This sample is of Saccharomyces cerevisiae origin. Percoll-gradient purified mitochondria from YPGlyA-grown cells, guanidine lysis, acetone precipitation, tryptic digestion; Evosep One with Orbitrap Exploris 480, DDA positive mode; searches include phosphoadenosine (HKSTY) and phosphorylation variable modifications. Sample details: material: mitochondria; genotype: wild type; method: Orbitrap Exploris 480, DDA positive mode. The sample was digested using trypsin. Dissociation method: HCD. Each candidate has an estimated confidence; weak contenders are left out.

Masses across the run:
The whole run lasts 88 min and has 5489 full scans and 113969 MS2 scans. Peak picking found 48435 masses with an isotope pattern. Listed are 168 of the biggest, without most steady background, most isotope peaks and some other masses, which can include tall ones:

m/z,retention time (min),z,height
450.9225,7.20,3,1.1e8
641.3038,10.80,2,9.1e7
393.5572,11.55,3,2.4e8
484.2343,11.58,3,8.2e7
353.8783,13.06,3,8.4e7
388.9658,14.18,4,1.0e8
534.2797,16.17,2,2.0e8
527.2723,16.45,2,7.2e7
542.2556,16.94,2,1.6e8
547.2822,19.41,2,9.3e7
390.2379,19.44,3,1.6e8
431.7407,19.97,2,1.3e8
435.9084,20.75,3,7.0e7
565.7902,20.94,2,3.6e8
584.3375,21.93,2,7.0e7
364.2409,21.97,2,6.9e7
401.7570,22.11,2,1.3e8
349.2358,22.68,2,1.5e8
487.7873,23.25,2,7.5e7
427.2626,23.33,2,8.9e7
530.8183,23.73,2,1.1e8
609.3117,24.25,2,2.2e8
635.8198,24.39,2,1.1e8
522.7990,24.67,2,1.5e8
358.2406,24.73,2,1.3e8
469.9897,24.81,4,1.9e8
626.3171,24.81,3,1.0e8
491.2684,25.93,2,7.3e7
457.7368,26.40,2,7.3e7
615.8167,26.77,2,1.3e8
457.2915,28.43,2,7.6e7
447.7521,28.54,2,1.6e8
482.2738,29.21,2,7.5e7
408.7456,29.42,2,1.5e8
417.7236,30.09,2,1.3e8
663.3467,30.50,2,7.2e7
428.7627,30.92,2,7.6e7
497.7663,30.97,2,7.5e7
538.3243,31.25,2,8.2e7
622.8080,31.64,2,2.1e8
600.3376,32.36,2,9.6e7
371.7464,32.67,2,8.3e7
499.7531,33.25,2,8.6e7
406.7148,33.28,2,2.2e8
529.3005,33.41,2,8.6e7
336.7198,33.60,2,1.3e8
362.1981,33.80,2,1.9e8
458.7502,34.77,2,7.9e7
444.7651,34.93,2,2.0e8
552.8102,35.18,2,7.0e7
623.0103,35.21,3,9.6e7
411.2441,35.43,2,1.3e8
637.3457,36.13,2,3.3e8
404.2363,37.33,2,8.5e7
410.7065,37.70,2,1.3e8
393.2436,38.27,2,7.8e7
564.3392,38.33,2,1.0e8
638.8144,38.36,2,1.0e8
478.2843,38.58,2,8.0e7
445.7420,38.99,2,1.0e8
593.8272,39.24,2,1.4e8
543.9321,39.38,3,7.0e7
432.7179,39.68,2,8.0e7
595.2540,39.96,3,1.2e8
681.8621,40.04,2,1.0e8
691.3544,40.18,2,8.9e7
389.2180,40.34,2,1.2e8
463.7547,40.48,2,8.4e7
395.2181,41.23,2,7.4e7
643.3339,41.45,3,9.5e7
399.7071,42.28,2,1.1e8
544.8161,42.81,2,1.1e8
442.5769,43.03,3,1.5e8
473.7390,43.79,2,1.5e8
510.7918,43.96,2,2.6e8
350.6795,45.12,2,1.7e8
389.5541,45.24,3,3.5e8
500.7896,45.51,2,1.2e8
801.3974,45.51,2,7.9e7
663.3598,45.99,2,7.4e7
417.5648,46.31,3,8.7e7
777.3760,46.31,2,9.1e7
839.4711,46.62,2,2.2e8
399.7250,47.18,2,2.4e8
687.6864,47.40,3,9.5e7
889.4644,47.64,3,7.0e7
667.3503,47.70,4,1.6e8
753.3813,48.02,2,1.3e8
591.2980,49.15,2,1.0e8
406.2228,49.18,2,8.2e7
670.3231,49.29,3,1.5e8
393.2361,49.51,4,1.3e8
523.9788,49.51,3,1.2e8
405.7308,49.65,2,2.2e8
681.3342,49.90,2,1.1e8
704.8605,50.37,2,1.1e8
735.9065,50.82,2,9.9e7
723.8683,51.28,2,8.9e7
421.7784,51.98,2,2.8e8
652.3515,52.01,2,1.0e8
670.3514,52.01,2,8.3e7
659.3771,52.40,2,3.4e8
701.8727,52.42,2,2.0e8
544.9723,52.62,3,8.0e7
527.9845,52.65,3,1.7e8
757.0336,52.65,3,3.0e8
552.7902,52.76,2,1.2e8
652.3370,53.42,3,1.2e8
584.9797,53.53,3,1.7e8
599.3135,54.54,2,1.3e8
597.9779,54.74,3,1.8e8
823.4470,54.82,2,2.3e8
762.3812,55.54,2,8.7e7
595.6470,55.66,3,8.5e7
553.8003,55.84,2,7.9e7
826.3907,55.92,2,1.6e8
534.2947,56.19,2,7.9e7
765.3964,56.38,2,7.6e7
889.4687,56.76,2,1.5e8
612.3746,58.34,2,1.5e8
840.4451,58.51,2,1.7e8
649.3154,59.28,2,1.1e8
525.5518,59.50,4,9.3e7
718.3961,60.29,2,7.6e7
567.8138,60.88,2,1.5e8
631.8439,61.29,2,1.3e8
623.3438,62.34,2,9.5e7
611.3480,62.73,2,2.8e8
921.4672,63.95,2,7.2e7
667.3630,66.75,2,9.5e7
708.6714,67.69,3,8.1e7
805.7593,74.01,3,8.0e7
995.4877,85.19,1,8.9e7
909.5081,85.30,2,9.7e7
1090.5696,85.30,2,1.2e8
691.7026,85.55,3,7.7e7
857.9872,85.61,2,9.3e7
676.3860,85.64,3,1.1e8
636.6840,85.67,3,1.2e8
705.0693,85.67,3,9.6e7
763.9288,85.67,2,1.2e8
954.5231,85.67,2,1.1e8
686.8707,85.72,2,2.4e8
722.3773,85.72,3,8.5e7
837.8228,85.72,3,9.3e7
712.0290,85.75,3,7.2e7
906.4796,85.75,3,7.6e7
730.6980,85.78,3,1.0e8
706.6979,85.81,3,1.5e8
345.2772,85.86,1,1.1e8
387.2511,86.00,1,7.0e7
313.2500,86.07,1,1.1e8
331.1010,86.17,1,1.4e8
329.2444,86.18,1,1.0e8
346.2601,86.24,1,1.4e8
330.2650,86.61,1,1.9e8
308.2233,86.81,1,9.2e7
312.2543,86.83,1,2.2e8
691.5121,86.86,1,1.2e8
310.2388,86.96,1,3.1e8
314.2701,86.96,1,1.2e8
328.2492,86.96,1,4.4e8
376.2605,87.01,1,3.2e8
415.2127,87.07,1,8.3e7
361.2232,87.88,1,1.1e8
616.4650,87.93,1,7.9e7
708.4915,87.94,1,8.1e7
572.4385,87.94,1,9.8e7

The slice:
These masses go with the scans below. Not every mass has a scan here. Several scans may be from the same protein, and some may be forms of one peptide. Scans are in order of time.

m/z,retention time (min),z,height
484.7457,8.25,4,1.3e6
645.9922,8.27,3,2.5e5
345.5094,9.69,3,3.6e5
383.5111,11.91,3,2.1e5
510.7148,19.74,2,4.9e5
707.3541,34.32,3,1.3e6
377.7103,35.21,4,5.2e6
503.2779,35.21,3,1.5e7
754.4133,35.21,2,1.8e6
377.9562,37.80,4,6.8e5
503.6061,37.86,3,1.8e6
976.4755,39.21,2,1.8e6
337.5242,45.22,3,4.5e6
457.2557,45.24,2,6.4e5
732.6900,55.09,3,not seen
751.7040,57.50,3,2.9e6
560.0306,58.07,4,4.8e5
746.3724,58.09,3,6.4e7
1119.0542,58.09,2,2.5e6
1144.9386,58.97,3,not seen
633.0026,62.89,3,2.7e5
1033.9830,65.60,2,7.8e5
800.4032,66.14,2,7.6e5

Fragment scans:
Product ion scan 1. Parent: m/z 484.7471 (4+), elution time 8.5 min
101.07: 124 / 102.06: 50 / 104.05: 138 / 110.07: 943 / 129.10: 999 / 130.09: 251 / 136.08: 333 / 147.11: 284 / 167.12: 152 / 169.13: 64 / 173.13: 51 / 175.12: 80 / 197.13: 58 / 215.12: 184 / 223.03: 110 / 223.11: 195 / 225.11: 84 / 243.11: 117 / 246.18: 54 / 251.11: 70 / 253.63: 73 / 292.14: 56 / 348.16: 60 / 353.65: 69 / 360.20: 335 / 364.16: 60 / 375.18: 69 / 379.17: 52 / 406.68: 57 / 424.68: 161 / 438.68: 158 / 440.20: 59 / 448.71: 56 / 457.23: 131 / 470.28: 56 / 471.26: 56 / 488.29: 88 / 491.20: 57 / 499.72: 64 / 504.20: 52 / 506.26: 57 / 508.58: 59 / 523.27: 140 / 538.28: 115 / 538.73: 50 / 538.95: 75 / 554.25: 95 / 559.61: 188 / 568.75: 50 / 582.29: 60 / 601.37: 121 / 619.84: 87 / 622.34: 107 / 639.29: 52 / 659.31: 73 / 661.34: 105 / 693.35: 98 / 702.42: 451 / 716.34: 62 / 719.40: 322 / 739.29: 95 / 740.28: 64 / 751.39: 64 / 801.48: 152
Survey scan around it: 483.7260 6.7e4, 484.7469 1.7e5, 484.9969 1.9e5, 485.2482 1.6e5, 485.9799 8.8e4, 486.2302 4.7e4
Ion assignments:
imm Q	101.07
imm E	102.06
imm M	104.05
imm H	110.07
y1-H2O	129.10
y1-NH3	130.09
y1	147.11
b2-NH3	243.11
y2	246.18
int PGH	292.14
b10³⁺	379.17
y4-H2O	470.28
y4-NH3	471.26
y4	488.29
b9-NH3²⁺	491.20
b9²⁺	499.72
y15³⁺	559.61
y5	601.37
y11²⁺	619.84
b12-H2O²⁺	659.31
y12²⁺	693.35
y6	702.42
b13-NH3²⁺	716.34
y7	801.48
Peptide call: KMPGHM(ox)GNEHVTIQNVK
How sure: 90%
Runners-up: KM(ox)PGHMGNEHVTIQNVK, probability 10%
Protein: Large ribosomal subunit protein uL3m (MRPL9, P31334)

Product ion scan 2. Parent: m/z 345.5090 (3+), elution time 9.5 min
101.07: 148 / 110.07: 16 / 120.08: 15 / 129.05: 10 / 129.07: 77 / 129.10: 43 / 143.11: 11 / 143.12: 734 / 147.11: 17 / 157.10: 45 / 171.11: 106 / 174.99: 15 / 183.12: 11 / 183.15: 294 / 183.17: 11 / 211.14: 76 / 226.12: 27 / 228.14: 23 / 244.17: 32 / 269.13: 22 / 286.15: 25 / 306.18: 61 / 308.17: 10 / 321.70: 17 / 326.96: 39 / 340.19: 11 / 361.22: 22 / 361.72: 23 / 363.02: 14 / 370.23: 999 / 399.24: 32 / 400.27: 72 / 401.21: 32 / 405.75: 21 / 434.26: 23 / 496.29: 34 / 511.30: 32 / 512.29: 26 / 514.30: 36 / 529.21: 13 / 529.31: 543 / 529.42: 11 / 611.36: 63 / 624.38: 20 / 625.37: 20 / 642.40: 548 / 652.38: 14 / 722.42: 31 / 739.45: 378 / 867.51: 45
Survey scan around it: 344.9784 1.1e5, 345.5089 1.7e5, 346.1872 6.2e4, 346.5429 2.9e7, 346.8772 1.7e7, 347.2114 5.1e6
Ion assignments:
a1	101.07
imm H	110.07
imm F	120.08
y1-H2O	129.10
y1	147.11
y5-H2O²⁺	286.15
Peptide call: QM(ox)LGHFASK
How sure: 60%
Runners-up: other, probability 40%
Protein: Large ribosomal subunit protein uL3m (MRPL9, P31334), if the peptide is right

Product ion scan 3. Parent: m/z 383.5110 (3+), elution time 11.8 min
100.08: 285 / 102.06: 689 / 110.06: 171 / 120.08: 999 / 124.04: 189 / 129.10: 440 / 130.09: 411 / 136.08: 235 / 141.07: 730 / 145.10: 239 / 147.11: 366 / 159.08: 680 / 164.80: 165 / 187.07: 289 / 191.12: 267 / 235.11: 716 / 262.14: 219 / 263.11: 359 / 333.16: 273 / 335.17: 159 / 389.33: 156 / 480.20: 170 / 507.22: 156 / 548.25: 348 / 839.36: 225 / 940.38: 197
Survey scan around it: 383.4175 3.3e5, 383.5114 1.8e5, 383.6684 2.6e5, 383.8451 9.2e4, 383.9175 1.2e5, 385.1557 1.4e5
Ion assignments:
imm F	120.08
y1-H2O	129.10
y1-NH3	130.09
imm Y	136.08
y1	147.11
y2	262.14
b3	333.16
y5²⁺	335.17
b4	480.20
Peptide call: KGM(ox)M(ox)PYFDK
How sure: 99%
Runners-up: none in contention
Protein: Large ribosomal subunit protein uL3m (MRPL9, P31334)

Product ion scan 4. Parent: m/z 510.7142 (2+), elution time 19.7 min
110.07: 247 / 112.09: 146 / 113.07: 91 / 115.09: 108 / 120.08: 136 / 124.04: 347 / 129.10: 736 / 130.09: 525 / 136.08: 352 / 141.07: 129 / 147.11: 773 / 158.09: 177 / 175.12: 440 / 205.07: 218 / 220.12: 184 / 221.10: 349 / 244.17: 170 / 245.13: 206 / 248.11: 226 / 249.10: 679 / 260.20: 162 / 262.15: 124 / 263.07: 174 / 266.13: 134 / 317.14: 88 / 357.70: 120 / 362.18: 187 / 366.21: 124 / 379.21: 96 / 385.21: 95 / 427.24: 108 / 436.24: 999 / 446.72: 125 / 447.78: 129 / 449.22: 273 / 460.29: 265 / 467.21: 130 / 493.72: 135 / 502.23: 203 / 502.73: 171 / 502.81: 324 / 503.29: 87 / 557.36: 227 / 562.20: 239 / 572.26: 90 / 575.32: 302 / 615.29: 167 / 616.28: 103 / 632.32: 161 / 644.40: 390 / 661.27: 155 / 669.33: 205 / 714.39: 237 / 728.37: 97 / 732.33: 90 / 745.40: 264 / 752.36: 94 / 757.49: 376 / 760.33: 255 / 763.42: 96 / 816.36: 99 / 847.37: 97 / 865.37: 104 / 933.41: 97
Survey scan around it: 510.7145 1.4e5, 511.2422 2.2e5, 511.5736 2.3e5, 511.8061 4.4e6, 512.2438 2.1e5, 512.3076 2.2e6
Ion assignments:
imm F	120.08
y1-H2O	129.10
y1-NH3	130.09
imm Y	136.08
b2-CH4SO	141.07
y1	147.11
b2	205.07
y5	669.33
y6-CH4SO	752.36
y6	816.36
Peptide call: GM(ox)M(ox)PYFDK
How sure: 99%
Runners-up: none in contention
Protein: Large ribosomal subunit protein uL3m (MRPL9, P31334)

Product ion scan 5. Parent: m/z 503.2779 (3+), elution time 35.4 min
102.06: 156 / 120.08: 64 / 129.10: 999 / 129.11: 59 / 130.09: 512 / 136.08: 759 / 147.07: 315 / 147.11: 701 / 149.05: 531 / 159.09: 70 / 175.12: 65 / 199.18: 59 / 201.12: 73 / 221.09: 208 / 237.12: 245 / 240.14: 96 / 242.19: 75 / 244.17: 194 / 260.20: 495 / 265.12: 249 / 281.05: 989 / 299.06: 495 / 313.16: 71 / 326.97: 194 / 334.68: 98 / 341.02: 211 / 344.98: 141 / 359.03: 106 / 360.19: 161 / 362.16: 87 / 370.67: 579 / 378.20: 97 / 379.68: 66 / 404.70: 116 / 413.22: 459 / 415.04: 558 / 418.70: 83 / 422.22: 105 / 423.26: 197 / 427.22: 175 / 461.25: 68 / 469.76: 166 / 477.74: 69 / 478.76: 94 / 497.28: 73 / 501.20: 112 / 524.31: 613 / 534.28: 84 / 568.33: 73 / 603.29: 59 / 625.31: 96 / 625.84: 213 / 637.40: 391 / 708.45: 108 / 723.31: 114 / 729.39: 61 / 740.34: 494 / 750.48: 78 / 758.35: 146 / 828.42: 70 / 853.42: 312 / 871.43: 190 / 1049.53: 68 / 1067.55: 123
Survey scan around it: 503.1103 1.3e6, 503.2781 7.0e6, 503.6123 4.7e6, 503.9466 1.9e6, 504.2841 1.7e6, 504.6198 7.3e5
Ion assignments:
a1	102.06
y1-H2O	129.10
imm R	129.11
y1-NH3	130.09
imm Y	136.08
y1	147.11
int TY-CO	237.12
b2-H2O	240.14
y2-H2O	242.19
y2	260.20
int TY	265.12
b5-H2O²⁺	313.16
int ITY-H2O	360.19
b6-H2O²⁺	370.67
int ITY	378.20
b6²⁺	379.68
y3	423.26
b7-H2O²⁺	427.22
precursor-H2O³⁺	497.28
int DRND	501.20
y4	524.31
b9-H2O²⁺	534.28
y9²⁺	568.33
b5-H2O	625.31
y10²⁺	625.84
y5	637.40
b6-H2O	740.34
y6	750.48
b6	758.35
b7-H2O	853.42
b7	871.43
b9-H2O	1067.55
Peptide call: EKDRNDLITYLK
How sure: 99%
Runners-up: none in contention
Protein: Cytochrome c isoform 1 (CYC1, P00044)

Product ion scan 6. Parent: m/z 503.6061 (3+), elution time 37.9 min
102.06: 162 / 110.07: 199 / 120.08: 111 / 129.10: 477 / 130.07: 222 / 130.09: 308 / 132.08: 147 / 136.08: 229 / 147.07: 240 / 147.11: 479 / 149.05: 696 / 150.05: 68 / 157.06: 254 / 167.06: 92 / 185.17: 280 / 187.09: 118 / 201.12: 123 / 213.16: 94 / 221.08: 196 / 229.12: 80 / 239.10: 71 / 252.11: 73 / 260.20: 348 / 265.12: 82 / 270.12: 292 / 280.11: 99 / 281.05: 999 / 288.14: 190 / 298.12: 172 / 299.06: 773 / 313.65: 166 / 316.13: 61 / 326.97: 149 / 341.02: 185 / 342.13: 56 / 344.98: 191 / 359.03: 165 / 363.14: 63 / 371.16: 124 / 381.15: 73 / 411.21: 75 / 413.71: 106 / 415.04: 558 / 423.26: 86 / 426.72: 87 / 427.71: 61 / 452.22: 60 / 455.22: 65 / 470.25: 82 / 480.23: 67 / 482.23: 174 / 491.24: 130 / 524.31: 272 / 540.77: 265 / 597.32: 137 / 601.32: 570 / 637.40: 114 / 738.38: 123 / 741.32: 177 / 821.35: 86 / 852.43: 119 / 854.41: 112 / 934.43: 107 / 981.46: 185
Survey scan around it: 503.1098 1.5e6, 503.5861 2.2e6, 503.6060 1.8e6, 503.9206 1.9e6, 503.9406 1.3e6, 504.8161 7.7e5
Against scan 5, the neutral mass is about 0.98 Da heavier. Shared peaks include scan 5's y1, y2, y3, y4 and y5.
Ion assignments:
a1	102.06
y1-H2O	129.10
y1-NH3	130.09
imm Y	136.08
y1	147.11
b3²⁺	187.09
y2	260.20
b5-H2O²⁺	313.65
b6-H2O²⁺	371.16
y3	423.26
b7-H2O²⁺	427.71
y4	524.31
y5	637.40
b6-H2O	741.32
b7-H2O	854.41
Peptide call: EKDRN(deam)DLITYLK
How sure: 90%
Runners-up: none in contention
Protein: Cytochrome c isoform 1 (CYC1, P00044)

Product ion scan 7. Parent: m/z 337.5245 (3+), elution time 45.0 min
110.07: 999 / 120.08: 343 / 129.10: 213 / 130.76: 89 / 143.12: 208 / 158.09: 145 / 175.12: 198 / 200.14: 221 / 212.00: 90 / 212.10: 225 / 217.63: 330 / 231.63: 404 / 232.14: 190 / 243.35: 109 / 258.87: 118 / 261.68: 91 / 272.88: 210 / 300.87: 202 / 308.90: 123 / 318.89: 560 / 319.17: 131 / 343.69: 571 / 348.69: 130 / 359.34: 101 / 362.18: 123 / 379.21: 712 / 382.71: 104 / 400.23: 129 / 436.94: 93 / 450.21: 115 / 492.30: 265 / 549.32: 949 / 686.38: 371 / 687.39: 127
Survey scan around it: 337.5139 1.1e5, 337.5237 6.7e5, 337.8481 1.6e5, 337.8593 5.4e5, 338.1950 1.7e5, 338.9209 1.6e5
Ion assignments:
imm H	110.07
imm F	120.08
y1-NH3	158.09
y1	175.12
b2	212.10
b4²⁺	231.63
y2	232.14
y6²⁺	343.69
y3-NH3	362.18
y3	379.21
y7²⁺	400.23
y4	492.30
y5	549.32
y6	686.38
Peptide call: PNLHGIFGR
How sure: 80%
Runners-up: PNLHGLFGR, probability 20%
Protein: Cytochrome c isoform 1 (CYC1, P00044) (or a close relative)

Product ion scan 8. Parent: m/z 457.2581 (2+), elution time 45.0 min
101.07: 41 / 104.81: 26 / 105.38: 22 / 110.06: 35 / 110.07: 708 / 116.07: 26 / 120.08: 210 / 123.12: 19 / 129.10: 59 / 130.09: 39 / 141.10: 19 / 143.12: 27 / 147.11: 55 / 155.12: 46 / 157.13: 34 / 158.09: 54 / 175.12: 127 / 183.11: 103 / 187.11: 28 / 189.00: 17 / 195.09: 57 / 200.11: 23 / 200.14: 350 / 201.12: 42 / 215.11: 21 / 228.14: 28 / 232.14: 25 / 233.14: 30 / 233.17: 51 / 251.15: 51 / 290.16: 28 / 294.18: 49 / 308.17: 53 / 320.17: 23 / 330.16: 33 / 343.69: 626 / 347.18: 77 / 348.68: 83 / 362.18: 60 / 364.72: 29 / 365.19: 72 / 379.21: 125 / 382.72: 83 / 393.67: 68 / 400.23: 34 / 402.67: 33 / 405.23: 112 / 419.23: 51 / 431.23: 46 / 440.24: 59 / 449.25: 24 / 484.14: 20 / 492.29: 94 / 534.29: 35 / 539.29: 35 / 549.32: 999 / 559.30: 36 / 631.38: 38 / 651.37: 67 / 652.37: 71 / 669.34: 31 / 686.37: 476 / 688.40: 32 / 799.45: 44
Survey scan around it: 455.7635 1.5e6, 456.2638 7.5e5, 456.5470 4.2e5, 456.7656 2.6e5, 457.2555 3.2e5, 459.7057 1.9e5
Ion assignments:
imm H	110.07
imm F	120.08
y1-NH3	158.09
y1	175.12
int HG	195.09
a2	200.14
y2-NH3	215.11
b2	228.14
y2	232.14
int LH	251.15
int LHG	308.17
y6²⁺	343.69
b3-H2O	347.18
y3-NH3	362.18
b3	365.19
y3	379.21
y7²⁺	400.23
y4	492.29
y5	549.32
y6-NH3	669.34
y6	686.37
y7	799.45
Peptide call: NLHGIFGR
How sure: 80%
Runners-up: NLHGLFGR, probability 20%
Protein: Cytochrome c isoform 1 (CYC1, P00044) (or a close relative)

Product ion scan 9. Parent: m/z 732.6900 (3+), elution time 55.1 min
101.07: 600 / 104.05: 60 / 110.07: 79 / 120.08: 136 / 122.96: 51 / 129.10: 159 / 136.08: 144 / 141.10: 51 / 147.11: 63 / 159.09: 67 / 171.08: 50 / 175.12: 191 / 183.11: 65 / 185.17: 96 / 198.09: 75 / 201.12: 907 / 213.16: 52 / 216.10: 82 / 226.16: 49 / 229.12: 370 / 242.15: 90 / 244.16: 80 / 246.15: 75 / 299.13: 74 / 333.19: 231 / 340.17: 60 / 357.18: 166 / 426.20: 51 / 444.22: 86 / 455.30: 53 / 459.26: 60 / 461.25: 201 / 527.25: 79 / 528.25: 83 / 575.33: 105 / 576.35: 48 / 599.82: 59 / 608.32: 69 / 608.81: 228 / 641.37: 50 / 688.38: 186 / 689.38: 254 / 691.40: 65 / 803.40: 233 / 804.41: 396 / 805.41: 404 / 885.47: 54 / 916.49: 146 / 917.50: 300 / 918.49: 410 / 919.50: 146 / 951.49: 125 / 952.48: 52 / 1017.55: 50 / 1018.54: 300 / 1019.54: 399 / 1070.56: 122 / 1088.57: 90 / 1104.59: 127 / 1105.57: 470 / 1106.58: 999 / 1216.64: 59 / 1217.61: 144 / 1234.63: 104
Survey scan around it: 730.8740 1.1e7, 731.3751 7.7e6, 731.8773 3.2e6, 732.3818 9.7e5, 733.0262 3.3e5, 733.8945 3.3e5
Ion assignments:
imm M	104.05
y1-H2O	129.10
imm Y	136.08
y1	147.11
imm W	159.09
y2-H2O	226.16
y2	244.16
b4	455.30
y4	459.26
b5	641.37
y8	951.49
Peptide call: KNVLWDENNMSEYLTNPK at M+1
How sure: 65%
Runners-up: other, probability 35%
Protein: Cytochrome c isoform 1 (CYC1, P00044), if the peptide is right

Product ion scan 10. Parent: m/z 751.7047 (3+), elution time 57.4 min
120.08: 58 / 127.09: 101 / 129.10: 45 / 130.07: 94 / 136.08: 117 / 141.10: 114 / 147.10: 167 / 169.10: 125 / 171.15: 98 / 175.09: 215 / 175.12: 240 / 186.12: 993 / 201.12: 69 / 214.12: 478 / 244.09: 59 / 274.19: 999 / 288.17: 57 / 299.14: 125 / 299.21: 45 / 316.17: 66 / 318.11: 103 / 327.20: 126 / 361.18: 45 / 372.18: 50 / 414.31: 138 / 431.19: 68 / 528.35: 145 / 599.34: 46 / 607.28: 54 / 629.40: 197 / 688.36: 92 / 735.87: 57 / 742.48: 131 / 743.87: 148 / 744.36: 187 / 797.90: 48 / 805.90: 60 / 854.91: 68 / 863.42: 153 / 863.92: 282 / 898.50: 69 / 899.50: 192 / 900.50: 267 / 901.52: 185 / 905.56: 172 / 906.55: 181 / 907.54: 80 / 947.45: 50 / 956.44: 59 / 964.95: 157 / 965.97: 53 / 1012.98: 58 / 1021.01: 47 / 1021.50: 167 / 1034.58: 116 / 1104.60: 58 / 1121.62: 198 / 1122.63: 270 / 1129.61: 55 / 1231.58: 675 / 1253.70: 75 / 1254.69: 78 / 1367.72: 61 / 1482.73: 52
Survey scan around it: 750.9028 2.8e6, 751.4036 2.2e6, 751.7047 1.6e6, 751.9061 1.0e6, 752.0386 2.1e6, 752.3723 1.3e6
Ion assignments:
y1-H2O	129.10
imm Y	136.08
a2	186.12
b2	214.12
a3	299.21
b3	327.20
y3	414.31
y4	528.35
y5	629.40
y6	742.48
y7	905.56
y9-NH3	1104.60
y9	1121.62
y9 13C	1122.63
Peptide call: NVLWDENNM(ox)SEYLTNPK(me3)K
How sure: 85%
Runners-up: other, probability 15%
Protein: Cytochrome c isoform 1 (CYC1, P00044)

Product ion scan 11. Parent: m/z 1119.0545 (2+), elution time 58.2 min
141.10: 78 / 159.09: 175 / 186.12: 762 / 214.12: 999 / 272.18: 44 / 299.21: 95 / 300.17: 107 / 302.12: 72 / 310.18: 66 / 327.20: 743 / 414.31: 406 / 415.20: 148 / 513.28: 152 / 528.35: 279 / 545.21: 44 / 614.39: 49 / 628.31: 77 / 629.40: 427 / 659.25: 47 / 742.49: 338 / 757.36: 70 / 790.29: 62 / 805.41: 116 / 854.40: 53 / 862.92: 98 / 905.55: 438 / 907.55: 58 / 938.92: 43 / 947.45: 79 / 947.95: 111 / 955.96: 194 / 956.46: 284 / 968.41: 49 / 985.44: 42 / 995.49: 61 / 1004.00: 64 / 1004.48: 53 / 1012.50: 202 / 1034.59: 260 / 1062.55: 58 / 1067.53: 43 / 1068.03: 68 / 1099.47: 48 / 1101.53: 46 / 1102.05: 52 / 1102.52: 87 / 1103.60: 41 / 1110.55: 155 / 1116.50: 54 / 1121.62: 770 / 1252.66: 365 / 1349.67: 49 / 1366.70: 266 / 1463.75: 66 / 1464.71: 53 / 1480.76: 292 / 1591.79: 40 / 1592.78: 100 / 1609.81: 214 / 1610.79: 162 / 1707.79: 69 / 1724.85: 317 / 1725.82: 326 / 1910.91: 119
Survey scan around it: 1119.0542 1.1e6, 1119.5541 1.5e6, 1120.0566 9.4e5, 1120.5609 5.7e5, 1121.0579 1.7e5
Compared with scan 10, this peptide measures about 16.00 Da lighter. The peaks in common include that scan's b2, b3, y3, y4, y5, y6, y7 and y9.
Ion assignments:
imm W	159.09
a2	186.12
b2	214.12
int LW-CO	272.18
a3	299.21
int LW	300.17
int WD	302.12
b3-NH3	310.18
b3	327.20
y3	414.31
int LWD	415.20
b4	513.28
y4	528.35
int WDEN	545.21
b5	628.31
y5	629.40
y6	742.49
b6	757.36
y13²⁺	805.41
y14-NH3²⁺	854.40
y14²⁺	862.92
y7	905.55
y15-NH3²⁺	947.45
y15-NH3²⁺ 13C	947.95
y15²⁺	955.96
b8-NH3	968.41
b8	985.44
y16-NH3²⁺	1004.00
y16²⁺	1012.50
y8	1034.59
b9-NH3	1099.47
y9-H2O	1103.60
precursor-NH3²⁺	1110.55
b9	1116.50
y9	1121.62
y10	1252.66
y11-NH3	1349.67
y11	1366.70
y12-NH3	1463.75
y12	1480.76
y13-H2O	1591.79
y13-NH3	1592.78
y13	1609.81
y14-NH3	1707.79
y14	1724.85
y15	1910.91
Peptide call: NVLWDENNMSEYLTNPK(me3)K
How sure: 85%
Runners-up: other, probability 15%
Protein: Cytochrome c isoform 1 (CYC1, P00044)

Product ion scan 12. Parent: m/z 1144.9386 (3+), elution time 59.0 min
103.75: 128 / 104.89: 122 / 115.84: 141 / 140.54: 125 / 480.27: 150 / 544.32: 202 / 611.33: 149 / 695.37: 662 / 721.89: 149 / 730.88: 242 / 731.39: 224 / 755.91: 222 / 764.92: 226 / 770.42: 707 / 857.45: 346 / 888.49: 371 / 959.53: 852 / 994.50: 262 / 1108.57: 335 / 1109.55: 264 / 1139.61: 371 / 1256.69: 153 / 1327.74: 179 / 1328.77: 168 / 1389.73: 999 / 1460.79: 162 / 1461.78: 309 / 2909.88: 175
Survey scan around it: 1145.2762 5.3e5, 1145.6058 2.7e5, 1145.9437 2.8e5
Ion assignments:
b9²⁺	480.27
y5	544.32
y11²⁺	611.33
y13²⁺	695.37
y14-H2O²⁺	721.89
y14²⁺	730.88
b15-H2O²⁺	755.91
b15²⁺	764.92
y7	770.42
y8	857.45
b8	888.49
b9	959.53
y9	994.50
y10	1108.57
b12	1256.69
b13	1327.74
y13	1389.73
y14	1460.79
Peptide call: SSTRPFLVAPSIANSITTEAPAINHSPELANAR
How sure: 90%
Runners-up: none in contention
Protein: Large ribosomal subunit protein uL3m (MRPL9, P31334)

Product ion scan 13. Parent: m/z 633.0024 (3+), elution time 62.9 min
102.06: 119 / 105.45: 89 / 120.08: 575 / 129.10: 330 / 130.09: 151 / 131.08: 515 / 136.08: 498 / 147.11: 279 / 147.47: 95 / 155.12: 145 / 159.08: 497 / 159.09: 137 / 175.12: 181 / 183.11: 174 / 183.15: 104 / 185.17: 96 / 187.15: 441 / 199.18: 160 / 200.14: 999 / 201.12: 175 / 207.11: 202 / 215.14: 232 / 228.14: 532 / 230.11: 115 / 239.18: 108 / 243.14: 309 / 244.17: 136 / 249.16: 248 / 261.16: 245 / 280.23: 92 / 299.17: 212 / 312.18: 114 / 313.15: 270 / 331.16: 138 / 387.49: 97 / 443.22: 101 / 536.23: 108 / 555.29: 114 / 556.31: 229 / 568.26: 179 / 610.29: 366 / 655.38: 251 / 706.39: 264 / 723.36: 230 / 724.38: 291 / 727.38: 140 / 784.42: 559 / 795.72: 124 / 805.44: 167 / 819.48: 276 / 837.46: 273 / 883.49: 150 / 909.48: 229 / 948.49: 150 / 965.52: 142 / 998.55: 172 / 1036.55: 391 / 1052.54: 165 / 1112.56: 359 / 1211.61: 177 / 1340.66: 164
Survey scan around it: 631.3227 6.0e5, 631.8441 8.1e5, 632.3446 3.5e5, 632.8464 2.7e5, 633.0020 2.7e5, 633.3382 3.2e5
Ion assignments:
imm E	102.06
a2	131.08
b2	159.08
y1	175.12
b3	230.11
y2	312.18
b4-H2O	313.15
b4	331.16
y3	443.22
y4	556.31
y5	655.38
y12²⁺	727.38
y6	784.42
y7	883.49
y9	1112.56
y11	1340.66
Peptide call: SAATILEVNN(deam)VEVIMHR
How sure: 50%
Runners-up: SAATILEVN(deam)NVEVIMHR, probability 50%
Protein: Large ribosomal subunit protein uL3m (MRPL9, P31334)

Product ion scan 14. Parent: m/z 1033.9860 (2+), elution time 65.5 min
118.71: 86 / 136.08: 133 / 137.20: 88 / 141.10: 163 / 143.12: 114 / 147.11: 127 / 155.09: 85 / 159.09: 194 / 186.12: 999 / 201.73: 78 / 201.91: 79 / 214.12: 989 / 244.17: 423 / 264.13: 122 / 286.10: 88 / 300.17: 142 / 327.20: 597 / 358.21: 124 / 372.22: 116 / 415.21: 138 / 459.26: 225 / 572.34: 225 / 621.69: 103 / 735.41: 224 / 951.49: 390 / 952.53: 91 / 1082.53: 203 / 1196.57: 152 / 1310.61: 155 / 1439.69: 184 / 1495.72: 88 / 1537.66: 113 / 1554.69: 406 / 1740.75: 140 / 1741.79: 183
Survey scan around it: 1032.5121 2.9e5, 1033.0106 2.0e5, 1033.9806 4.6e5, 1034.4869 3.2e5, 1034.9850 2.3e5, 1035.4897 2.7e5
Against scan 11, this peptide measures about 170.14 Da lighter. The peaks in common include scan 11's b2 and b3. Moved by the same mass: that scan's y3 to 244.17 (y2 here), y4 to 358.21 (y3 here), y5 to 459.26 (y4 here), y6 to 572.34 (y5 here), y7 to 735.41 (y6 here).
Ion assignments:
imm Y	136.08
y1	147.11
imm W	159.09
a2	186.12
b2	214.12
y2	244.17
int LW	300.17
b3	327.20
y3	358.21
y4	459.26
y5	572.34
y6	735.41
y8	951.49
y9	1082.53
y10	1196.57
y11	1310.61
y13-NH3	1537.66
y13	1554.69
y14	1740.75
Peptide call: NVLWDENNMSEYLTNPK
How sure: 99%
Runners-up: none in contention
Protein: Cytochrome c isoform 1 (CYC1, P00044)

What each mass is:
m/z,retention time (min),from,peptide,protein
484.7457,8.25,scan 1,KMPGHM(ox)GNEHVTIQNVK (site uncertain),MRPL9
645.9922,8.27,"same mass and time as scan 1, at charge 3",KMPGHM(ox)GNEHVTIQNVK (site uncertain),MRPL9
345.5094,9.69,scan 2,QM(ox)LGHFASK (uncertain),"MRPL9, if the peptide is right"
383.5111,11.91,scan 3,KGM(ox)M(ox)PYFDK,MRPL9
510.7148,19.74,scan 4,GM(ox)M(ox)PYFDK,MRPL9
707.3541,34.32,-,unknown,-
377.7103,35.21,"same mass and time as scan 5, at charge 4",EKDRNDLITYLK,CYC1
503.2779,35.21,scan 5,EKDRNDLITYLK,CYC1
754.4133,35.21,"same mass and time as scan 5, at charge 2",EKDRNDLITYLK,CYC1
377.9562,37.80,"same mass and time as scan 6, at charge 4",EKDRN(deam)DLITYLK,CYC1
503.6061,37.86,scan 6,EKDRN(deam)DLITYLK,CYC1
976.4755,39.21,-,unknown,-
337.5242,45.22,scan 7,PNLHGIFGR (I or L uncertain),CYC1 (or a close relative)
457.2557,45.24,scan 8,NLHGIFGR (I or L uncertain),CYC1 (or a close relative)
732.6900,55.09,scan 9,KNVLWDENNMSEYLTNPK at M+1 (uncertain),"CYC1, if the peptide is right"
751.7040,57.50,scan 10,NVLWDENNM(ox)SEYLTNPK(me3)K,CYC1
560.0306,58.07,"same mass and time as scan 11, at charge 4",NVLWDENNMSEYLTNPK(me3)K,CYC1
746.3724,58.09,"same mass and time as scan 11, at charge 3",NVLWDENNMSEYLTNPK(me3)K,CYC1
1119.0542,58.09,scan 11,NVLWDENNMSEYLTNPK(me3)K,CYC1
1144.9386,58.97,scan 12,SSTRPFLVAPSIANSITTEAPAINHSPELANAR,MRPL9
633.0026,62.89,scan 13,SAATILEVNN(deam)VEVIMHR (site uncertain),MRPL9
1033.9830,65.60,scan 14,NVLWDENNMSEYLTNPK,CYC1
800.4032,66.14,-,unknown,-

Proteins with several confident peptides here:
- Scans 1, 3, 4, 12 and 13: 5 peptides of Large ribosomal subunit protein uL3m (MRPL9, P31334). These scans cover residues 20-52, 66-74, 80-96 and 219-235 of its 269 residues. Scan 2 may belong here too.
- Scans 5, 6, 7, 8, 10, 11 and 14: 5 peptides of Cytochrome c isoform 1 (CYC1, P00044). These scans cover residues 36-44, 62-79 and 94-105 of its 109 residues. 2 of the peptides could also come from a close relative. Scan 9 may belong here too.